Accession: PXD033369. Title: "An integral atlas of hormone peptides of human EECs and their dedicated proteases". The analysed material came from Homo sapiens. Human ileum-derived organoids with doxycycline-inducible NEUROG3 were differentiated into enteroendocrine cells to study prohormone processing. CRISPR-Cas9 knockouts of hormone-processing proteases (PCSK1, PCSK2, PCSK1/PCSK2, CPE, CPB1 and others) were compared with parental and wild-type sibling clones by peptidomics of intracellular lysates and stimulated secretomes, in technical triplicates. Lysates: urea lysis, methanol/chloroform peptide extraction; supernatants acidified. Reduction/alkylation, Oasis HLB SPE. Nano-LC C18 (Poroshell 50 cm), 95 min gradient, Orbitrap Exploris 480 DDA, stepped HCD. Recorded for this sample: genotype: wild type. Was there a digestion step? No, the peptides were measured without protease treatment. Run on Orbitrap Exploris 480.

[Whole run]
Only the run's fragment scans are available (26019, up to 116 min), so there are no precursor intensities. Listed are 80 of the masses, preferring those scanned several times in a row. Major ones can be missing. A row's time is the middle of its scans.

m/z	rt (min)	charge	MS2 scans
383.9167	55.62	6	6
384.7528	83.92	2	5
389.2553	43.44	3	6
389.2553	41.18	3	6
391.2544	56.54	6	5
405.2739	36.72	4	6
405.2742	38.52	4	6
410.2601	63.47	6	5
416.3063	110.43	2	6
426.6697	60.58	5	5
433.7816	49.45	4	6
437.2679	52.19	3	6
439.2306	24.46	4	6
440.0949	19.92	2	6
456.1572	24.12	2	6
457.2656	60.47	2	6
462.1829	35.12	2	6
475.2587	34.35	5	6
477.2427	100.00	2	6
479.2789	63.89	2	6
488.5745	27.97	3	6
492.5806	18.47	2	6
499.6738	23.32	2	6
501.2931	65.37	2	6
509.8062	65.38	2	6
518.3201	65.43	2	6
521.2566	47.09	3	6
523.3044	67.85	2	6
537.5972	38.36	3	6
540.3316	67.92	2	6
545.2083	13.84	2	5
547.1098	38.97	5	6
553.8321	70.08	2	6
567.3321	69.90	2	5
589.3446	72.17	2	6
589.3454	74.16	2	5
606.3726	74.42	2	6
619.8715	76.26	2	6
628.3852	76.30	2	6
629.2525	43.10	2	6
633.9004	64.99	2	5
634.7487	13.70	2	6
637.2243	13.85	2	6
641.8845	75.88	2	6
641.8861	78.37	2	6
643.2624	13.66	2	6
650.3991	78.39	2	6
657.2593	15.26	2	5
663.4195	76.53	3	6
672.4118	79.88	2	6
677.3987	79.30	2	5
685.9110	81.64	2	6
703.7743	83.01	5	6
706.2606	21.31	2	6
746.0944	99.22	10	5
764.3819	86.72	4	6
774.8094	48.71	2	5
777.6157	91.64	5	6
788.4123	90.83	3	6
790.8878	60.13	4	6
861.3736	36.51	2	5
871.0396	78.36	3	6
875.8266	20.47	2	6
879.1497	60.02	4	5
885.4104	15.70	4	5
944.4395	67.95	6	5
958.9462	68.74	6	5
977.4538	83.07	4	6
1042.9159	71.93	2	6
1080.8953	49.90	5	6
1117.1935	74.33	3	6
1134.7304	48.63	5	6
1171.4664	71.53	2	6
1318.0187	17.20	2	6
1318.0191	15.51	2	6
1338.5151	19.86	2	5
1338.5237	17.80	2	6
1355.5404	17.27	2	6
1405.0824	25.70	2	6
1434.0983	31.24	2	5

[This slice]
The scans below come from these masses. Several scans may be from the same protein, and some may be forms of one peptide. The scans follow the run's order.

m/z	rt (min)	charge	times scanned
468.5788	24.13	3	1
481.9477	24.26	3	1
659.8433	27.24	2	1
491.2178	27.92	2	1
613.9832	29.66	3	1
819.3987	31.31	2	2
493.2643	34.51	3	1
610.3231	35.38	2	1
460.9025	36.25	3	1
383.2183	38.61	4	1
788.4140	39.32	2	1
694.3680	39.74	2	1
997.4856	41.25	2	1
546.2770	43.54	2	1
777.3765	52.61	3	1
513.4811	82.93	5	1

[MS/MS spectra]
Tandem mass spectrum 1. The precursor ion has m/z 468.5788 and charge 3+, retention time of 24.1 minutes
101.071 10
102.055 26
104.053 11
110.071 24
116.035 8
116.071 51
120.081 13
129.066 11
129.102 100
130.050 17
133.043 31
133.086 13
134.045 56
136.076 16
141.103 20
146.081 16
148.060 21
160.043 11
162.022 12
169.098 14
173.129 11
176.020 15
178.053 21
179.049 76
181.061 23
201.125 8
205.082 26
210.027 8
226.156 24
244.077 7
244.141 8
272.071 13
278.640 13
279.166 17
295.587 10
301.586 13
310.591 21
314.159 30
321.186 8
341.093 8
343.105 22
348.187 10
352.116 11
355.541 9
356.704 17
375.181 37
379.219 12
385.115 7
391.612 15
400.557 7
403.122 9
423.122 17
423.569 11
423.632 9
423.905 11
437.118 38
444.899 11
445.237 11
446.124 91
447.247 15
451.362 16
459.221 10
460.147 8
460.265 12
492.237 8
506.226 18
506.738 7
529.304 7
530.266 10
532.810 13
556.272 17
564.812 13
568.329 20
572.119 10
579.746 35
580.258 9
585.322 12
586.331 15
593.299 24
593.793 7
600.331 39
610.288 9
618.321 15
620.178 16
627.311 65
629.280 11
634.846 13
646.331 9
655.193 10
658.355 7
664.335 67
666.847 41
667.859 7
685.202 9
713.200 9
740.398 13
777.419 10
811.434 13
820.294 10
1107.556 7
Leading candidate: APKSQDLAKIM(+15.99)AD
How sure: very high
Peaks accounted for: imm(Q) at 101.071, imm(M) at 104.053, y1-H2O at 116.035, y1 at 134.045, a2 at 141.103, b2 at 169.098, y2 at 205.082, b6^2 at 314.159, y3 at 352.116, y12^3 at 444.899, y12^3 M+1 at 445.237, parent-CH4SO^3 at 447.247, int. KSQD at 459.221, int. PKSQD at 556.272, y5 at 593.299, b11^2 at 600.331, b6-NH3 at 610.288, y11^2 at 618.321, b6 at 627.311, y12-CH4SO^2 at 634.846, y6-H2O at 646.331, y6 at 664.335, y12^2 at 666.847, b7 at 740.398, y7 at 777.419, b8 at 811.434

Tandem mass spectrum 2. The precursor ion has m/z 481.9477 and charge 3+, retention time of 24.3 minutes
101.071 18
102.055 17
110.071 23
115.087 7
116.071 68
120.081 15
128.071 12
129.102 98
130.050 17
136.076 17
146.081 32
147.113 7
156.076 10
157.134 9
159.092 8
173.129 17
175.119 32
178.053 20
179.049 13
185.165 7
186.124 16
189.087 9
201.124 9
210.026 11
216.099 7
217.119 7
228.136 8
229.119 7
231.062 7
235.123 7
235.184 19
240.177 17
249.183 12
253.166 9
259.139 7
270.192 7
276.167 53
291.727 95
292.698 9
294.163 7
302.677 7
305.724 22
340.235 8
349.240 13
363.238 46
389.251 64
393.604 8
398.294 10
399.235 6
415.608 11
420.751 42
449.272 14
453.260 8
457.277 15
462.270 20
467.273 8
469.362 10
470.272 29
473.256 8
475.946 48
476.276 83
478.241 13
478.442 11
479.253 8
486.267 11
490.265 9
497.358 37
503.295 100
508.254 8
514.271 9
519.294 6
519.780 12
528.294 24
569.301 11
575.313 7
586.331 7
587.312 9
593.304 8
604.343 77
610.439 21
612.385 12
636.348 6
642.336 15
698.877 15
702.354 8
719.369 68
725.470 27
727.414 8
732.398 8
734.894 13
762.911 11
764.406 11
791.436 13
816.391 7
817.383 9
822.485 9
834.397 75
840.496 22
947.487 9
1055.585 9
Leading candidate: LRKVIDDTNITR
How sure: very high
Peaks accounted for: y1 at 175.119, y3-H2O^2 at 186.124, int. ID-CO at 201.124, int. TN at 216.099, int. NI at 228.136, int. ID at 229.119, int. DD at 231.062, b4-H2O^2 at 240.177, b4^2 at 249.183, b2-NH3 at 253.166, y2-NH3 at 259.139, b2 at 270.192, y2 at 276.167, y5-NH3^2 at 294.163, y5^2 at 302.677, b5^2 at 305.724, b6^2 at 363.238, y3 at 389.251, b7^2 at 420.751, b8-H2O^2 at 462.270, a4 at 469.362, parent-H2O^3 at 475.946, parent-NH3^3 at 476.276, y4-NH3 at 486.267, b4 at 497.358, y4 at 503.295, b9-H2O^2 at 519.294, b9-NH3^2 at 519.780, b9^2 at 528.294, y5-H2O at 586.331, y5-NH3 at 587.312, y5 at 604.343, b5 at 610.439, y6 at 719.369, b6 at 725.470, y7-H2O at 816.391, b7-H2O at 822.485, y7 at 834.397, b7 at 840.496, y8 at 947.487, b9 at 1055.585

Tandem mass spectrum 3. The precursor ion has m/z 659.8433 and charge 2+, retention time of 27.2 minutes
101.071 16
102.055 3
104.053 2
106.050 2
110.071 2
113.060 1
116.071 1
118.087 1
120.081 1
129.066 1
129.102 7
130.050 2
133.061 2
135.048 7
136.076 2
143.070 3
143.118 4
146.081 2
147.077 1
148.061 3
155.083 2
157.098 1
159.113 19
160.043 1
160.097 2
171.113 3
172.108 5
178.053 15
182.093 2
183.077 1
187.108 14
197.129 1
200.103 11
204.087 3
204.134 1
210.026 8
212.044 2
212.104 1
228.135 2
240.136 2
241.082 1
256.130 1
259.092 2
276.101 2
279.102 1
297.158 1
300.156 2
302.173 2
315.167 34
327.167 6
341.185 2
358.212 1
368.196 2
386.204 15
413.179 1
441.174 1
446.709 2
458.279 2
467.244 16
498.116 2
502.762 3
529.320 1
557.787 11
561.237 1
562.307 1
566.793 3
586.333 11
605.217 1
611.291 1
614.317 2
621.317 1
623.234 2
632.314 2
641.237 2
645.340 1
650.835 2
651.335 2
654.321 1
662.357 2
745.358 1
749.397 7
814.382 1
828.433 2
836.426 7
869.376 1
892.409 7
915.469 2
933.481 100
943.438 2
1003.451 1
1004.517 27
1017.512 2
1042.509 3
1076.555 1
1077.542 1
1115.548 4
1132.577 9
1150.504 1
Leading candidate: SVQAPSYGARPVS
How sure: very high
Peaks accounted for: imm(Q) at 101.071, y1 at 106.050, int. GA at 129.066, imm(Y) at 136.076, a2 at 159.113, int. QA-CO at 172.108, b2 at 187.108, int. PV at 197.129, int. QA at 200.103, int. VQ at 228.135, int. APS at 256.130, b3-H2O at 297.158, y3 at 302.173, b3 at 315.167, a4 at 358.212, b4-H2O at 368.196, b4 at 386.204, y9^2 at 467.244, y10^2 at 502.762, b11^2 at 557.787, y11^2 at 566.793, y6 at 586.333, int. PSYGAR at 632.314, parent-H2O^2 at 650.835, parent-NH3^2 at 651.335, y7 at 749.397, y8 at 836.426, y9-H2O at 915.469, y9 at 933.481, y10 at 1004.517, b10 at 1017.512, y11-NH3 at 1115.548, y11 at 1132.577

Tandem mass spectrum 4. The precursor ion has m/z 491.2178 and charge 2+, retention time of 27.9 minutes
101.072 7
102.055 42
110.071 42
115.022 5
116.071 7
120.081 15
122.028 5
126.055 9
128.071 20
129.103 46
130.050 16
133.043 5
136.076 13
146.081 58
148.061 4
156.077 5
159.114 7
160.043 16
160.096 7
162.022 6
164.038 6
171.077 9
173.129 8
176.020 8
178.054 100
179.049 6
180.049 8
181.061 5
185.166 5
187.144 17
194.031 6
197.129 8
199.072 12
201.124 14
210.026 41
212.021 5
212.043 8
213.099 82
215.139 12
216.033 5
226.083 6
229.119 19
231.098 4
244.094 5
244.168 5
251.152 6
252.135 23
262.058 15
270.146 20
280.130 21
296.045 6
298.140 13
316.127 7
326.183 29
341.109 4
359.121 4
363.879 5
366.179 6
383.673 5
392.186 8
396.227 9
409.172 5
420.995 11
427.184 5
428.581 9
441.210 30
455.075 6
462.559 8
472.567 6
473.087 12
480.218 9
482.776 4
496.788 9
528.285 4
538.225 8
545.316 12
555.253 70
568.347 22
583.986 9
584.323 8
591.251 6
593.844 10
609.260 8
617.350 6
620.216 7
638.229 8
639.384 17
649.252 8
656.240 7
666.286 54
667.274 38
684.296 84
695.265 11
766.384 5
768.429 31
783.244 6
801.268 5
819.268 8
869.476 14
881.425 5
Leading candidate: (-17.03)-QSVENDIHG
How sure: very high
Peaks accounted for: imm(Q) at 101.072, imm(E) at 102.055, imm(H) at 110.071, a2 at 171.077, b2-H2O at 181.061, b2 at 199.072, y2 at 213.099, a3 at 270.146, b3-H2O at 280.130, b3 at 298.140, y3 at 326.183, int. END-H2O at 341.109, int. END at 359.121, int. DIH at 366.179, y7-NH3^2 at 383.673, y7^2 at 392.186, b4-H2O at 409.172, b4 at 427.184, y4 at 441.210, int. NDIH at 480.218, y5-NH3 at 538.225, y5 at 555.253, y6-H2O at 666.286, y6-NH3 at 667.274, y6 at 684.296

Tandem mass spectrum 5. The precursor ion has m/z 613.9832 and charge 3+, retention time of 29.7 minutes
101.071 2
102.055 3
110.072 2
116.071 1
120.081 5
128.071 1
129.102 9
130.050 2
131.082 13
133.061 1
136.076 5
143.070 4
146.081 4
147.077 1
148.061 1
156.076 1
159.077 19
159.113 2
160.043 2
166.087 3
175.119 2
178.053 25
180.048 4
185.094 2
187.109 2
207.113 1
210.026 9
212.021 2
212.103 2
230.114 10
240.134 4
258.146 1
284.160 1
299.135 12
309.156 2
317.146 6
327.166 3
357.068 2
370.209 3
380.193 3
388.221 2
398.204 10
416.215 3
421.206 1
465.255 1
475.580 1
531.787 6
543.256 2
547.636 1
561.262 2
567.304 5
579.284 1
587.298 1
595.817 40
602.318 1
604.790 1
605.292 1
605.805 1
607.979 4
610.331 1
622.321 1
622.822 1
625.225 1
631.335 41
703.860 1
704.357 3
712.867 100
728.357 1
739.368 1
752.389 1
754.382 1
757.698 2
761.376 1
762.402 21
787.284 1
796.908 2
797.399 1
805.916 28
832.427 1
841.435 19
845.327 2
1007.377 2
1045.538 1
Leading candidate: SAASVYAGAGGSGSRISVSR
How sure: high
Peaks accounted for: a2 at 131.082, imm(Y) at 136.076, b2 at 159.077, int. SV-CO at 159.113, y1 at 175.119, int. SV at 187.109, b3-H2O at 212.103, b3 at 230.114, int. ASV-H2O at 240.134, int. ASV at 258.146, b4-H2O at 299.135, b4 at 317.146, a5 at 388.221, b5-H2O at 398.204, b5 at 416.215, int. ASVY at 421.206, y11^2 at 531.787, b6-H2O at 561.262, y12^2 at 567.304, b6 at 579.284, y13-NH3^2 at 587.298, y13^2 at 595.817, parent-H2O^3 at 607.979, y14-NH3^2 at 622.822, y14^2 at 631.335, y15-H2O^2 at 703.860, y15-NH3^2 at 704.357, y15^2 at 712.867, y16^2 at 762.402, y17-H2O^2 at 796.908, y17-NH3^2 at 797.399, y17^2 at 805.916, y18-H2O^2 at 832.427, y18^2 at 841.435, y11-NH3 at 1045.538

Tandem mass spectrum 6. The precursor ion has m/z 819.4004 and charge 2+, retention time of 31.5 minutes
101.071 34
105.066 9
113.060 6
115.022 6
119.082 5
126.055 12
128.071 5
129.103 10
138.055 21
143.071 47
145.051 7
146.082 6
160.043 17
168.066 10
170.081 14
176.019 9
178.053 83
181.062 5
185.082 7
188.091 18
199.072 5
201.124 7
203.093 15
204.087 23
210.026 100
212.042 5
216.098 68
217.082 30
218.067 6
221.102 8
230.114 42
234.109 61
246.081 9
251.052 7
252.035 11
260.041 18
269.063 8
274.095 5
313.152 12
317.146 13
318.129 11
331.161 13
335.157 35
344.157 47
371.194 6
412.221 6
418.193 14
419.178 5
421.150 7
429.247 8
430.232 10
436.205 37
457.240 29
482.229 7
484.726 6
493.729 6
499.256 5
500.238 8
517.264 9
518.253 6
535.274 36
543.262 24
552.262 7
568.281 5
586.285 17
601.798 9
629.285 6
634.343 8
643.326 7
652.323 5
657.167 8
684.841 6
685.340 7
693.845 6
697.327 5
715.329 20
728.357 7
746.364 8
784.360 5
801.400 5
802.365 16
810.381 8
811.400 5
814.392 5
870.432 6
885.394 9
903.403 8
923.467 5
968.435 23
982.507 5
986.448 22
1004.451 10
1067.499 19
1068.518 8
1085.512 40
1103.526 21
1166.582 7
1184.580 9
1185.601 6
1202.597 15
Leading candidate: SQQIEESTTVVTTQS
How sure: very high
Peaks accounted for: imm(Q) at 101.071, b2-NH3 at 199.072, int. TV at 201.124, b2 at 216.098, y2-NH3 at 217.082, int. TQ at 230.114, y2 at 234.109, int. TTQ-H2O at 313.152, y3-H2O at 317.146, y3-NH3 at 318.129, int. TTQ at 331.161, y3 at 335.157, b3 at 344.157, int. QIE at 371.194, y4-H2O at 418.193, y4-NH3 at 419.178, a4 at 429.247, int. VTTQ at 430.232, y4 at 436.205, b4 at 457.240, int. QIEE at 500.238, y5-H2O at 517.264, y5-NH3 at 518.253, y5 at 535.274, b5-H2O at 568.281, b5 at 586.285, y6 at 634.343, b6 at 715.329, b7 at 802.365, b8-H2O at 885.394, b8 at 903.403, y9 at 923.467, b9-H2O at 986.448, b9 at 1004.451, b10-H2O at 1085.512, b10 at 1103.526, b11-H2O at 1184.580, b11 at 1202.597

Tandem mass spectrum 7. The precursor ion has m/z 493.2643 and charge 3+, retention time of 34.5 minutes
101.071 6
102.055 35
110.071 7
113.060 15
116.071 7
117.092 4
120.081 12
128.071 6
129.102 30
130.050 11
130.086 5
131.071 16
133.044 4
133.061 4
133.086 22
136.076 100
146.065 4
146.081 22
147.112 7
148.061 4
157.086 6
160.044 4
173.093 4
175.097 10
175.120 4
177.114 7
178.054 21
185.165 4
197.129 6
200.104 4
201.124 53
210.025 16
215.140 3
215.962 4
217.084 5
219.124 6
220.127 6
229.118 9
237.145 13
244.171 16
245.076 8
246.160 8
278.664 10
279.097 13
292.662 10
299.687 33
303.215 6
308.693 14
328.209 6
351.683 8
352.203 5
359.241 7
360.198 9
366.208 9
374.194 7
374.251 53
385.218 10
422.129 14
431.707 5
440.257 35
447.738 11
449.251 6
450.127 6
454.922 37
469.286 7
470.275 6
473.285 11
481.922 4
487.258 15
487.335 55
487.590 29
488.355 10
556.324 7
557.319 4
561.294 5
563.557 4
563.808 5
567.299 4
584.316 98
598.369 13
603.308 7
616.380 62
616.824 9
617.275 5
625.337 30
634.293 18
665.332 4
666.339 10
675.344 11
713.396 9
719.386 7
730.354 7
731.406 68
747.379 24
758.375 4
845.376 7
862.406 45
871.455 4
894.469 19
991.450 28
Leading candidate: DIRAQYDELARK
How sure: very high
Peaks accounted for: imm(Q) at 101.071, imm(E) at 102.055, y1-H2O at 129.102, y1-NH3 at 130.086, imm(Y) at 136.076, y1 at 147.112, int. AQ at 200.104, a2 at 201.124, int. DE-CO at 217.084, b2 at 229.118, y4^2 at 244.171, int. DE at 245.076, int. YD at 279.097, b5^2 at 292.662, y5-H2O^2 at 299.687, y2 at 303.215, y5^2 at 308.693, y6^2 at 366.208, b6^2 at 374.194, y3 at 374.251, b3 at 385.218, b7^2 at 431.707, y7^2 at 447.738, y11^3 at 454.922, int. IRAQ at 469.286, int. ELAR at 470.275, parent-H2O^3 at 487.258, y4 at 487.335, parent-NH3^3 at 487.590, a5 at 556.324, b5 at 584.316, y5-H2O at 598.369, y5 at 616.380, y10-NH3^2 at 616.824, y10^2 at 625.337, b11^2 at 666.339, y6-H2O at 713.396, a6 at 719.386, b6-NH3 at 730.354, y6 at 731.406, b6 at 747.379, b7-NH3 at 845.376, b7 at 862.406, y7 at 894.469, b8 at 991.450

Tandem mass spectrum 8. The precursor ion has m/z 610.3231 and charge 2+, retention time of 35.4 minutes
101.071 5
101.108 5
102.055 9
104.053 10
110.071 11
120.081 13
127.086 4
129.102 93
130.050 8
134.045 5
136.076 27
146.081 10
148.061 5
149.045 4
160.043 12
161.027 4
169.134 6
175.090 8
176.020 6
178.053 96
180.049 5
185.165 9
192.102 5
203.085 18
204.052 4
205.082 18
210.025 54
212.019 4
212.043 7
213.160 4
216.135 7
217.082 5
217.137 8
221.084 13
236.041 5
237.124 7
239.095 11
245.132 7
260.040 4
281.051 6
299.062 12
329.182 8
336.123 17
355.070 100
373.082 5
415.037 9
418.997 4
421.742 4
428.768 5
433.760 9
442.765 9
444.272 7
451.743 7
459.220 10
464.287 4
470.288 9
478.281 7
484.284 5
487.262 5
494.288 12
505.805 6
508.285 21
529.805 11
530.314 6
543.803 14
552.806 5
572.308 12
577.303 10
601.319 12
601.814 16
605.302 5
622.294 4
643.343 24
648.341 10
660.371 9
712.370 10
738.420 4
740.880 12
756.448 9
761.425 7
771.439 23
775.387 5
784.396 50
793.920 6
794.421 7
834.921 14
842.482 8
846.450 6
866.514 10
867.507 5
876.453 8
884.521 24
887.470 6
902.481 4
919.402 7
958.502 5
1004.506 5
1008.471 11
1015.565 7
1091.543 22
Compared with scan 1, this peptide measures about 184.08 Da lighter. The peaks in common include scan 1's y1 and y2. Moved by the same mass, divided by the ion's charge: that scan's b11^2 to 508.285 (b9^2 here).
Leading candidate: KSQDLAKIMAD
How sure: very high
Peaks accounted for: imm(Q) at 101.071, a1 at 101.108, imm(M) at 104.053, y1 at 134.045, y2 at 205.082, b2 at 216.135, y3 at 336.123, b8-H2O^2 at 433.760, b8^2 at 442.765, b4 at 459.220, b9^2 at 508.285, b10^2 at 543.803, b5 at 572.308, y5 at 577.303, parent-H2O^2 at 601.319, parent-NH3^2 at 601.814, b6 at 643.343, y6 at 648.341, y7 at 761.425, b7 at 771.439, b8-H2O at 866.514, y8 at 876.453, b8 at 884.521, y9 at 1004.506, b9 at 1015.565, y10 at 1091.543

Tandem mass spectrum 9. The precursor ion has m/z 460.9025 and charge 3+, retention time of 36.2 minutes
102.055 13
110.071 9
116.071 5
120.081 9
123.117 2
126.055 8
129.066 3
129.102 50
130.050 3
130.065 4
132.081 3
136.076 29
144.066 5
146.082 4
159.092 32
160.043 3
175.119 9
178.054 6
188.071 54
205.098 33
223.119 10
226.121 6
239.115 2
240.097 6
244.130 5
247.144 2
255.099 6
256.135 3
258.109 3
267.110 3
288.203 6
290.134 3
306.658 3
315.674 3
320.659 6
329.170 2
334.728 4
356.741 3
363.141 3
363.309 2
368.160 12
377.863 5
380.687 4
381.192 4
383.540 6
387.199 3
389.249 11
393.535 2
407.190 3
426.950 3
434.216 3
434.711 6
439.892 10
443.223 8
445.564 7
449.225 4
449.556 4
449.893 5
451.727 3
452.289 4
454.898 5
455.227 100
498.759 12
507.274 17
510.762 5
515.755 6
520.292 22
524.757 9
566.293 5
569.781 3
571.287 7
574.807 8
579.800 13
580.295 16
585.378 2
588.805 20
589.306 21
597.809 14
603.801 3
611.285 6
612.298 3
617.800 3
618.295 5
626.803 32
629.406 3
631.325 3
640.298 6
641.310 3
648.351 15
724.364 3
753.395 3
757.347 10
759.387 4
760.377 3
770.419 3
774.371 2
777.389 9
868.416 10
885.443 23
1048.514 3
Leading candidate: KNREELDKYW
How sure: very high
Peaks accounted for: imm(E) at 102.055, imm(Y) at 136.076, imm(W) at 159.092, y1 at 205.098, b2-NH3 at 226.121, int. DK at 244.130, b4-NH3^2 at 256.135, b5-NH3^2 at 320.659, b5^2 at 329.170, y2 at 368.160, b7-H2O^2 at 434.216, b7-NH3^2 at 434.711, b7^2 at 443.223, parent-H2O^3 at 454.898, parent-NH3^3 at 455.227, b8-NH3^2 at 498.759, b8^2 at 507.274, y8^2 at 569.781, b9-H2O^2 at 579.800, b9-NH3^2 at 580.295, b9^2 at 588.805, b9^2 M+1 at 589.306, y4 at 611.285, y9-H2O^2 at 617.800, y9-NH3^2 at 618.295, y9^2 at 626.803, y5 at 724.364, b6-NH3 at 753.395, b6 at 770.419, b7-NH3 at 868.416, b7 at 885.443

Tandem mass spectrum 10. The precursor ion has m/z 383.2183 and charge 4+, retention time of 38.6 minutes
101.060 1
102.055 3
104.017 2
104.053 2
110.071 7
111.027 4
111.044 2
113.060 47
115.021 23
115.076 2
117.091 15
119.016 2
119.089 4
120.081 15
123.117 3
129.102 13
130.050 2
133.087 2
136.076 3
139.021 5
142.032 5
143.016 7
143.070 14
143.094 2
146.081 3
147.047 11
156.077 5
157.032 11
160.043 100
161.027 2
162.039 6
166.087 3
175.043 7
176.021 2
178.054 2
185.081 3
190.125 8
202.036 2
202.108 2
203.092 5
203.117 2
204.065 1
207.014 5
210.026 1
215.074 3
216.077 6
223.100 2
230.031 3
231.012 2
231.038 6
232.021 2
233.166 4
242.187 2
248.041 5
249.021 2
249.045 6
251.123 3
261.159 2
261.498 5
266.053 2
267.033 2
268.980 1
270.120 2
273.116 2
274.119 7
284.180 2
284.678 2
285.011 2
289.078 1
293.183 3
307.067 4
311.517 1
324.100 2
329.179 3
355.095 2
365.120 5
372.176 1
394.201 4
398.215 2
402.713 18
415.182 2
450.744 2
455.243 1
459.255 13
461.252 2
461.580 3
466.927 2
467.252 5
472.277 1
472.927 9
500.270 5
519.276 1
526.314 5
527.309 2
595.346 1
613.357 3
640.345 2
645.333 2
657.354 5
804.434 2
Leading candidate: LKEELLFMKKNH
How sure: very high
Peaks accounted for: imm(E) at 102.055, imm(M) at 104.053, imm(H) at 110.071, imm(F) at 120.081, y1 at 156.077, b2 at 242.187, y2 at 270.120, y5^2 at 329.179, y6-NH3^2 at 394.201, y3 at 398.215, y6^2 at 402.713, y7-NH3^2 at 450.744, y7^2 at 459.255, a4 at 472.277, y11^3 at 472.927, b4 at 500.270, y4 at 526.314, b5-H2O at 595.346, b5 at 613.357, y5 at 657.354

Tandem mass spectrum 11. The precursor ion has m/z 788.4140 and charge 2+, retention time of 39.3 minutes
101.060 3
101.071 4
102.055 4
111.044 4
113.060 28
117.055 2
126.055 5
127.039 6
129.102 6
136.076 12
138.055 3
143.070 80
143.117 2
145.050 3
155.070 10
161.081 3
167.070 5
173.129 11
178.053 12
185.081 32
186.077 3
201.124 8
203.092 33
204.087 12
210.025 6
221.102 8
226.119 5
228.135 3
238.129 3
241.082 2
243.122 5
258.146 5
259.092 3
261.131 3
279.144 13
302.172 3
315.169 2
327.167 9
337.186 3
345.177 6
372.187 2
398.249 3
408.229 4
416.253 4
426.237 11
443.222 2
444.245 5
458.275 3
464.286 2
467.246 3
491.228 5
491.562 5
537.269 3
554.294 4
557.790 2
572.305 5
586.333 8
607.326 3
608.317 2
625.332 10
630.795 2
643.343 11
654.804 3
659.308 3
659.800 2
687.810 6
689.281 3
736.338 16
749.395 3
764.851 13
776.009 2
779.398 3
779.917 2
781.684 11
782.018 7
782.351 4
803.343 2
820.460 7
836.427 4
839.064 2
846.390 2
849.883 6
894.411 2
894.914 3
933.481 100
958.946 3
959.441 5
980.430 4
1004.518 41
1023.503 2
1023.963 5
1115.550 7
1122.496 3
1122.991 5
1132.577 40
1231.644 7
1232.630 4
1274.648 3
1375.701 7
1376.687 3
Against scan 3, the neutral mass is about 257.14 Da heavier. The peaks in common include that scan's y3, y6, y7, y8, y9, y9^2, y10 and y11. Moved by the same mass: that scan's b2 to 444.245 (b5 here), b3 to 572.305 (b6 here), b4 to 643.343 (b7 here), b10 to 1274.648 (b13 here).
Leading candidate: SLGSVQAPSYGARPVS
How sure: very high
Peaks accounted for: imm(Q) at 101.071, imm(Y) at 136.076, a2 at 173.129, b2 at 201.124, int. VQ at 228.135, b3 at 258.146, y3 at 302.172, int. SVQ at 315.169, b4-H2O at 327.167, b4 at 345.177, int. GSVQ at 372.187, a5 at 416.253, b5-H2O at 426.237, b5 at 444.245, y4 at 458.275, y9^2 at 467.246, b6-H2O at 554.294, y11-H2O^2 at 557.790, b6 at 572.305, y6 at 586.333, y12-H2O^2 at 607.326, b7-H2O at 625.332, b7 at 643.343, y7 at 749.395, y8 at 836.427, y9 at 933.481, y10 at 1004.518, y11-NH3 at 1115.550, y11 at 1132.577, y12 at 1231.644, b13 at 1274.648, y14 at 1375.701

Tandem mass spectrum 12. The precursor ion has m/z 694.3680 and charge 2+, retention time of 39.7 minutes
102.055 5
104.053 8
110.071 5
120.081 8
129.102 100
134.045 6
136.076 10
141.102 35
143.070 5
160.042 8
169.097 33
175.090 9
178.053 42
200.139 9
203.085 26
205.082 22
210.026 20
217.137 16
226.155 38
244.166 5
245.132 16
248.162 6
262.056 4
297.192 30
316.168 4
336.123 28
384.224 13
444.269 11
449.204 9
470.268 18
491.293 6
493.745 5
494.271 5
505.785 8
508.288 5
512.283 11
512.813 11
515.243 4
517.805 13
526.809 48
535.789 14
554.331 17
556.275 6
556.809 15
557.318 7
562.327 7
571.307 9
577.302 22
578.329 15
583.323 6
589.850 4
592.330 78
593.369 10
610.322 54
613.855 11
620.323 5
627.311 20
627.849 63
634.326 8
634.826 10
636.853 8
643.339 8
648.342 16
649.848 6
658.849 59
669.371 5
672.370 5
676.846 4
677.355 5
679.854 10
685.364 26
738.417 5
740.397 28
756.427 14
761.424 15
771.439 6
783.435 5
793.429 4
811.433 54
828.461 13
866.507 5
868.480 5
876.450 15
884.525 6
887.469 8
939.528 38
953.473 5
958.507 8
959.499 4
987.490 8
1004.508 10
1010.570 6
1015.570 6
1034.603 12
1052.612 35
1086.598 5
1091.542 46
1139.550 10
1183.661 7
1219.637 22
Against scan 1, this peptide measures about 15.99 Da lighter. Recurring here: that scan's b2, b6, b7, b8, y1 and y2. Moved by the same mass, divided by the ion's charge: scan 1's b11^2 to 592.330, y3 to 336.123, y5 to 577.302, y6 to 648.342, y7 to 761.424.
Leading candidate: APKSQDLAKIMAD
How sure: very high
Peaks accounted for: imm(M) at 104.053, y1 at 134.045, a2 at 141.102, b2 at 169.097, int. MA-CO at 175.090, int. AK at 200.139, int. MA at 203.085, y2 at 205.082, int. IM-CO at 217.137, int. PK at 226.155, int. IM at 245.132, b3 at 297.192, int. IMA at 316.168, y3 at 336.123, b4 at 384.224, y4 at 449.204, b9^2 at 470.268, b5-H2O at 494.271, b5 at 512.283, b10-H2O^2 at 517.805, b10^2 at 526.809, int. PKSQD at 556.275, y5 at 577.302, b11-H2O^2 at 583.323, b11^2 at 592.330, y11^2 at 610.322, b6 at 627.311, b12^2 at 627.849, y6 at 648.342, y12-H2O^2 at 649.848, y12^2 at 658.849, parent-H2O^2 at 685.364, b7 at 740.397, y7 at 761.424, a8 at 783.435, b8-H2O at 793.429, b8 at 811.433, y8 at 876.450, b9 at 939.528, y9-NH3 at 987.490, y9 at 1004.508, b10-H2O at 1034.603, b10 at 1052.612, y10 at 1091.542, b11 at 1183.661, y11 at 1219.637

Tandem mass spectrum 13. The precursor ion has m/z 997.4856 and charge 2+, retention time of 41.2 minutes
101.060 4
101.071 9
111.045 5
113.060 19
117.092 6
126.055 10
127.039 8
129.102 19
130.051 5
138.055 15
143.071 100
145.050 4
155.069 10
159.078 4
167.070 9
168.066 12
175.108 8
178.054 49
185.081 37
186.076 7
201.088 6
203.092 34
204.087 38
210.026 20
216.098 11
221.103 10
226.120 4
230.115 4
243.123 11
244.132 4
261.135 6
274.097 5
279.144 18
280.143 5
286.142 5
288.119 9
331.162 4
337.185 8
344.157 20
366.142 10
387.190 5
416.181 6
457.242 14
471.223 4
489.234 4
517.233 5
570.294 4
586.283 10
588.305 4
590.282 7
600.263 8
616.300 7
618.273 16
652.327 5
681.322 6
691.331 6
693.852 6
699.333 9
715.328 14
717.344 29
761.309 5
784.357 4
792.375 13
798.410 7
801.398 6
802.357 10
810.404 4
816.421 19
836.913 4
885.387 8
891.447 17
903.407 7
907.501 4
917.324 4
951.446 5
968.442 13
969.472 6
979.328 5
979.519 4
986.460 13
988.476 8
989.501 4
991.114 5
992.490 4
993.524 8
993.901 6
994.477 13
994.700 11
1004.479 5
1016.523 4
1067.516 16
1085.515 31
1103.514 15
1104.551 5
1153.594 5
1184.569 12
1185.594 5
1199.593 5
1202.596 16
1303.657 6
Relative to scan 6, this peptide measures about 356.17 Da heavier. Recurring here: that scan's b3, b4, b5, b6, b7, b8, b10 and b11. Moved by the same mass: scan 6's y2 to 590.282 (y6 here), y3 to 691.331 (y7 here), y4 to 792.375 (y8 here), y5 to 891.447 (y9 here).
Leading candidate: SQQIEESTTVVTTQSAEVG
How sure: very high
Peaks accounted for: imm(Q) at 101.071, y2 at 175.108, b2 at 216.098, y3-H2O at 286.142, int. SAE at 288.119, int. TTQ at 331.162, b3 at 344.157, int. SAEV at 387.190, int. QSAE at 416.181, b4 at 457.242, b5 at 586.283, y6 at 590.282, y7 at 691.331, b6 at 715.328, b7-H2O at 784.357, y8 at 792.375, b7 at 802.357, b8-H2O at 885.387, y9 at 891.447, b8 at 903.407, b9-H2O at 986.460, parent-H2O^2 at 988.476, b10-H2O at 1085.515, b10 at 1103.514, b11-H2O at 1184.569, b11 at 1202.596, b12 at 1303.657

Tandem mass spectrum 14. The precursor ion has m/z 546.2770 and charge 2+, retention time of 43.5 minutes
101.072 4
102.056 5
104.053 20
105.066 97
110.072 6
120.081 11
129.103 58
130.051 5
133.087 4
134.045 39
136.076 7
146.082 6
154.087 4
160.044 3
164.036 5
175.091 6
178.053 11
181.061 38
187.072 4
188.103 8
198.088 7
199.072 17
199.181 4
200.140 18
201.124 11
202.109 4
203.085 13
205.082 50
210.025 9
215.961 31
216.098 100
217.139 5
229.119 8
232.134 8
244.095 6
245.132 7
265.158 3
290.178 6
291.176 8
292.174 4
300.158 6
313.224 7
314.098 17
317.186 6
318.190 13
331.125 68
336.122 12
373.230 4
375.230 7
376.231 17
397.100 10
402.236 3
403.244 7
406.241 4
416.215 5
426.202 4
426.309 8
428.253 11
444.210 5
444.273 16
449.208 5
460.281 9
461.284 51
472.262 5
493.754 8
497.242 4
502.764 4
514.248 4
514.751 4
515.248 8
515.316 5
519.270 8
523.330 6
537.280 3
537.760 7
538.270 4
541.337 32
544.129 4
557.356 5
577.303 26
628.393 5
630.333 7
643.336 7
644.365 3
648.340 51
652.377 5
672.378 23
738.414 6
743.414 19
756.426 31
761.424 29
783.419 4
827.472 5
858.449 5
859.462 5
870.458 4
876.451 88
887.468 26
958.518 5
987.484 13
Relative to scan 8, this peptide measures about 128.09 Da lighter. Shared peaks include scan 8's y1, y2, y3, y5, y6, y7 and y8. Moved by the same mass: scan 8's b4 to 331.125 (b3 here), b5 to 444.210 (b4 here), b6 to 515.248 (b5 here), b7 to 643.336 (b6 here), b8 to 756.426 (b7 here).
Leading candidate: SQDLAKIMAD
How sure: very high
Peaks accounted for: imm(Q) at 101.072, imm(M) at 104.053, y1 at 134.045, int. MA-CO at 175.091, y2-H2O at 187.072, a2 at 188.103, b2-H2O at 198.088, b2-NH3 at 199.072, int. AK at 200.140, int. DL-CO at 201.124, int. MA at 203.085, y2 at 205.082, b2 at 216.098, int. IM-CO at 217.139, int. DL at 229.119, int. QD at 244.095, int. IM at 245.132, int. DLA at 300.158, int. LAK at 313.224, b3-NH3 at 314.098, b3 at 331.125, y3 at 336.122, int. KIM at 373.230, a4 at 416.215, b4-H2O at 426.202, int. LAKI at 426.309, int. DLAK at 428.253, b4 at 444.210, y4 at 449.208, y9-H2O^2 at 493.754, b5-H2O at 497.242, y9^2 at 502.764, b5 at 515.248, parent-NH3^2 at 537.760, y5 at 577.303, y6-H2O at 630.333, b6 at 643.336, y6 at 648.340, b7-H2O at 738.414, y7-H2O at 743.414, b7 at 756.426, y7 at 761.424, y8-H2O at 858.449, y8 at 876.451, b8 at 887.468, y9-NH3 at 987.484

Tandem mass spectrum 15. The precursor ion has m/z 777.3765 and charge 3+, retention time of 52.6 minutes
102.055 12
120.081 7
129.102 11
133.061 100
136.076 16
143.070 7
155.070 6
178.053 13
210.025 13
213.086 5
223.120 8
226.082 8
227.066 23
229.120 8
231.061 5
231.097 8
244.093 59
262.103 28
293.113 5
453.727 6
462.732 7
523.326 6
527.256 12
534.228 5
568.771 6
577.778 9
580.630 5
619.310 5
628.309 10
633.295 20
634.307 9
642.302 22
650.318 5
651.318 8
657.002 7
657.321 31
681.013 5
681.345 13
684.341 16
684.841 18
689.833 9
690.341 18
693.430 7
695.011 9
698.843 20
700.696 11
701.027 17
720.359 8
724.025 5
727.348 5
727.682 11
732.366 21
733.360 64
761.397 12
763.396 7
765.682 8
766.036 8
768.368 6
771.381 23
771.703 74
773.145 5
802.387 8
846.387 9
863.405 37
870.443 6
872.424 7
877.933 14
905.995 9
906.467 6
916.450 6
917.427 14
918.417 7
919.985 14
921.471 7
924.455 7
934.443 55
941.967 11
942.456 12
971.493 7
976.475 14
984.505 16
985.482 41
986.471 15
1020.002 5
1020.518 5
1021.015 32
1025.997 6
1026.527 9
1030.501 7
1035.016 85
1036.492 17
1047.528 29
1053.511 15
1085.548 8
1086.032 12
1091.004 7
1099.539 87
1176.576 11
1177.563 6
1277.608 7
Leading candidate: DDFRVKYETELAMRQSVEN
How sure: very high
Peaks accounted for: imm(E) at 102.055, imm(F) at 120.081, y1 at 133.061, imm(Y) at 136.076, int. ET-H2O at 213.086, int. VE at 229.120, b2 at 231.061, int. ET at 231.097, y2-H2O at 244.093, y2 at 262.103, int. YE at 293.113, b7-H2O^2 at 453.727, b7^2 at 462.732, b8^2 at 527.256, b4 at 534.228, b9-H2O^2 at 568.771, b9^2 at 577.778, b5 at 633.295, b10^2 at 642.302, b11-H2O^2 at 689.833, b11^2 at 698.843, y17^3 at 700.696, y17^3 M+1 at 701.027, y6 at 732.366, b6 at 761.397, parent-H2O^3 at 771.381, parent-NH3^3 at 771.703, y7-NH3 at 846.387, y7 at 863.405, b14^2 at 877.933, y8-NH3 at 917.427, b7 at 924.455, y8 at 934.443, b15^2 at 941.967, b16-H2O^2 at 976.475, b16^2 at 985.482, b17-H2O^2 at 1025.997, y9-NH3 at 1030.501, b17^2 at 1035.016, b8-NH3 at 1036.492, y9 at 1047.528, b8 at 1053.511, b18-NH3^2 at 1091.004, b18^2 at 1099.539, y10 at 1176.576, y11 at 1277.608

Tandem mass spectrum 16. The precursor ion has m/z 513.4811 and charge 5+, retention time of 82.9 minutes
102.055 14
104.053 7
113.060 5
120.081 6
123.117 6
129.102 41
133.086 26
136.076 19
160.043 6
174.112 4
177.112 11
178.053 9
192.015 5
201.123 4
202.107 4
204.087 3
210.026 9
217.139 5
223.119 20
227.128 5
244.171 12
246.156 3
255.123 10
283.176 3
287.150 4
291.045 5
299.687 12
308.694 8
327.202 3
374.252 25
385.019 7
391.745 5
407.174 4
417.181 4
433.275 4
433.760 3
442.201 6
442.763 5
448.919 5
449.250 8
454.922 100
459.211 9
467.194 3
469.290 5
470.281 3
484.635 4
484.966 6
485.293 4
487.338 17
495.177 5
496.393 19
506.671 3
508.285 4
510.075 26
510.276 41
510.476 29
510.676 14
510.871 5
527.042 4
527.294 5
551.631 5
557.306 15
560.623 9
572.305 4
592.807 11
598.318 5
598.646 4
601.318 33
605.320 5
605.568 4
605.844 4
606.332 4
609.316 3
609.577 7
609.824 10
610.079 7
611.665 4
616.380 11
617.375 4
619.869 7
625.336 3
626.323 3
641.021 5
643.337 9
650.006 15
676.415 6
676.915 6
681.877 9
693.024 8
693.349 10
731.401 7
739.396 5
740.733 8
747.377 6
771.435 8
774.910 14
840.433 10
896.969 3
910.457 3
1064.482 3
Relative to scan 7, this peptide measures about 1085.60 Da heavier. Shared peaks include scan 7's y3, y4, y4^2, y5, y5^2, y6, y10^2 and y11^3.
Leading candidate: KSQDLAKIMADIRAQYDELARK
How sure: very high
Peaks accounted for: imm(E) at 102.055, imm(M) at 104.053, y1-H2O at 129.102, imm(Y) at 136.076, y4^2 at 244.171, y5-H2O^2 at 299.687, y5^2 at 308.694, y3 at 374.252, b8-H2O^2 at 433.760, b8^2 at 442.763, y11^3 at 454.922, int. IRAQ at 469.290, y4 at 487.338, b9^2 at 508.285, parent-NH3^5 at 510.075, parent-NH3^5 M+1 at 510.276, parent-NH3^5 M+2 at 510.476, parent-NH3^5 M+3 at 510.676, b15^3 at 557.306, y14^3 at 560.623, b5 at 572.305, b11-NH3^2 at 592.807, y15^3 at 598.318, b11^2 at 601.318, b16^3 at 611.665, y5 at 616.380, y10^2 at 625.336, b6-NH3 at 626.323, y16^3 at 641.021, b6 at 643.337, b17^3 at 650.006, y11^2 at 681.877, b18^3 at 693.024, y6 at 731.401, y12^2 at 739.396, y19^3 at 740.733, b7 at 771.435, y13^2 at 774.910, y14^2 at 840.433, y15^2 at 896.969

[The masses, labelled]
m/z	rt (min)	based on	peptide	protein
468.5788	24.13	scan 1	APKSQDLAKIM(+15.99)AD	KRT18 (or a close relative)
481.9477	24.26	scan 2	LRKVIDDTNITR	KRT18 (or a close relative)
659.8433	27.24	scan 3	SVQAPSYGARPVS	KRT18 (or a close relative)
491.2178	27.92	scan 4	(-17.03)-QSVENDIHG	KRT18 (or a close relative)
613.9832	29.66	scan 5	SAASVYAGAGGSGSRISVSR	KRT18 (or a close relative)
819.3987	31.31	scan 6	SQQIEESTTVVTTQS	KRT18 (or a close relative)
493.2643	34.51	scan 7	DIRAQYDELARK	KRT18 (or a close relative)
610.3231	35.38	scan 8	KSQDLAKIMAD	KRT18 (or a close relative)
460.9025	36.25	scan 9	KNREELDKYW	KRT18 (or a close relative)
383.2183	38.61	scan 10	LKEELLFMKKNH	KRT18 (or a close relative)
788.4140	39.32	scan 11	SLGSVQAPSYGARPVS	KRT18 (or a close relative)
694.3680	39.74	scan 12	APKSQDLAKIMAD	KRT18 (or a close relative)
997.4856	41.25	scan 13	SQQIEESTTVVTTQSAEVG	KRT18 (or a close relative)
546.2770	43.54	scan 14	SQDLAKIMAD	KRT18 (or a close relative)
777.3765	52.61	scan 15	DDFRVKYETELAMRQSVEN	KRT18 (or a close relative)
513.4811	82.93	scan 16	KSQDLAKIMADIRAQYDELARK	KRT18 (or a close relative)

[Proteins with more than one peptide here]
- Scans 1, 2, 3, 4, 5, 6, 7, 8, 9, 10, 11, 12, 13, 14, 15 and 16: 15 peptides of Keratin, type I cytoskeletal 18 (KRT18, P05783). These scans cover residues 15-50, 162-196, 206-217 and 239-290 of its 430 residues.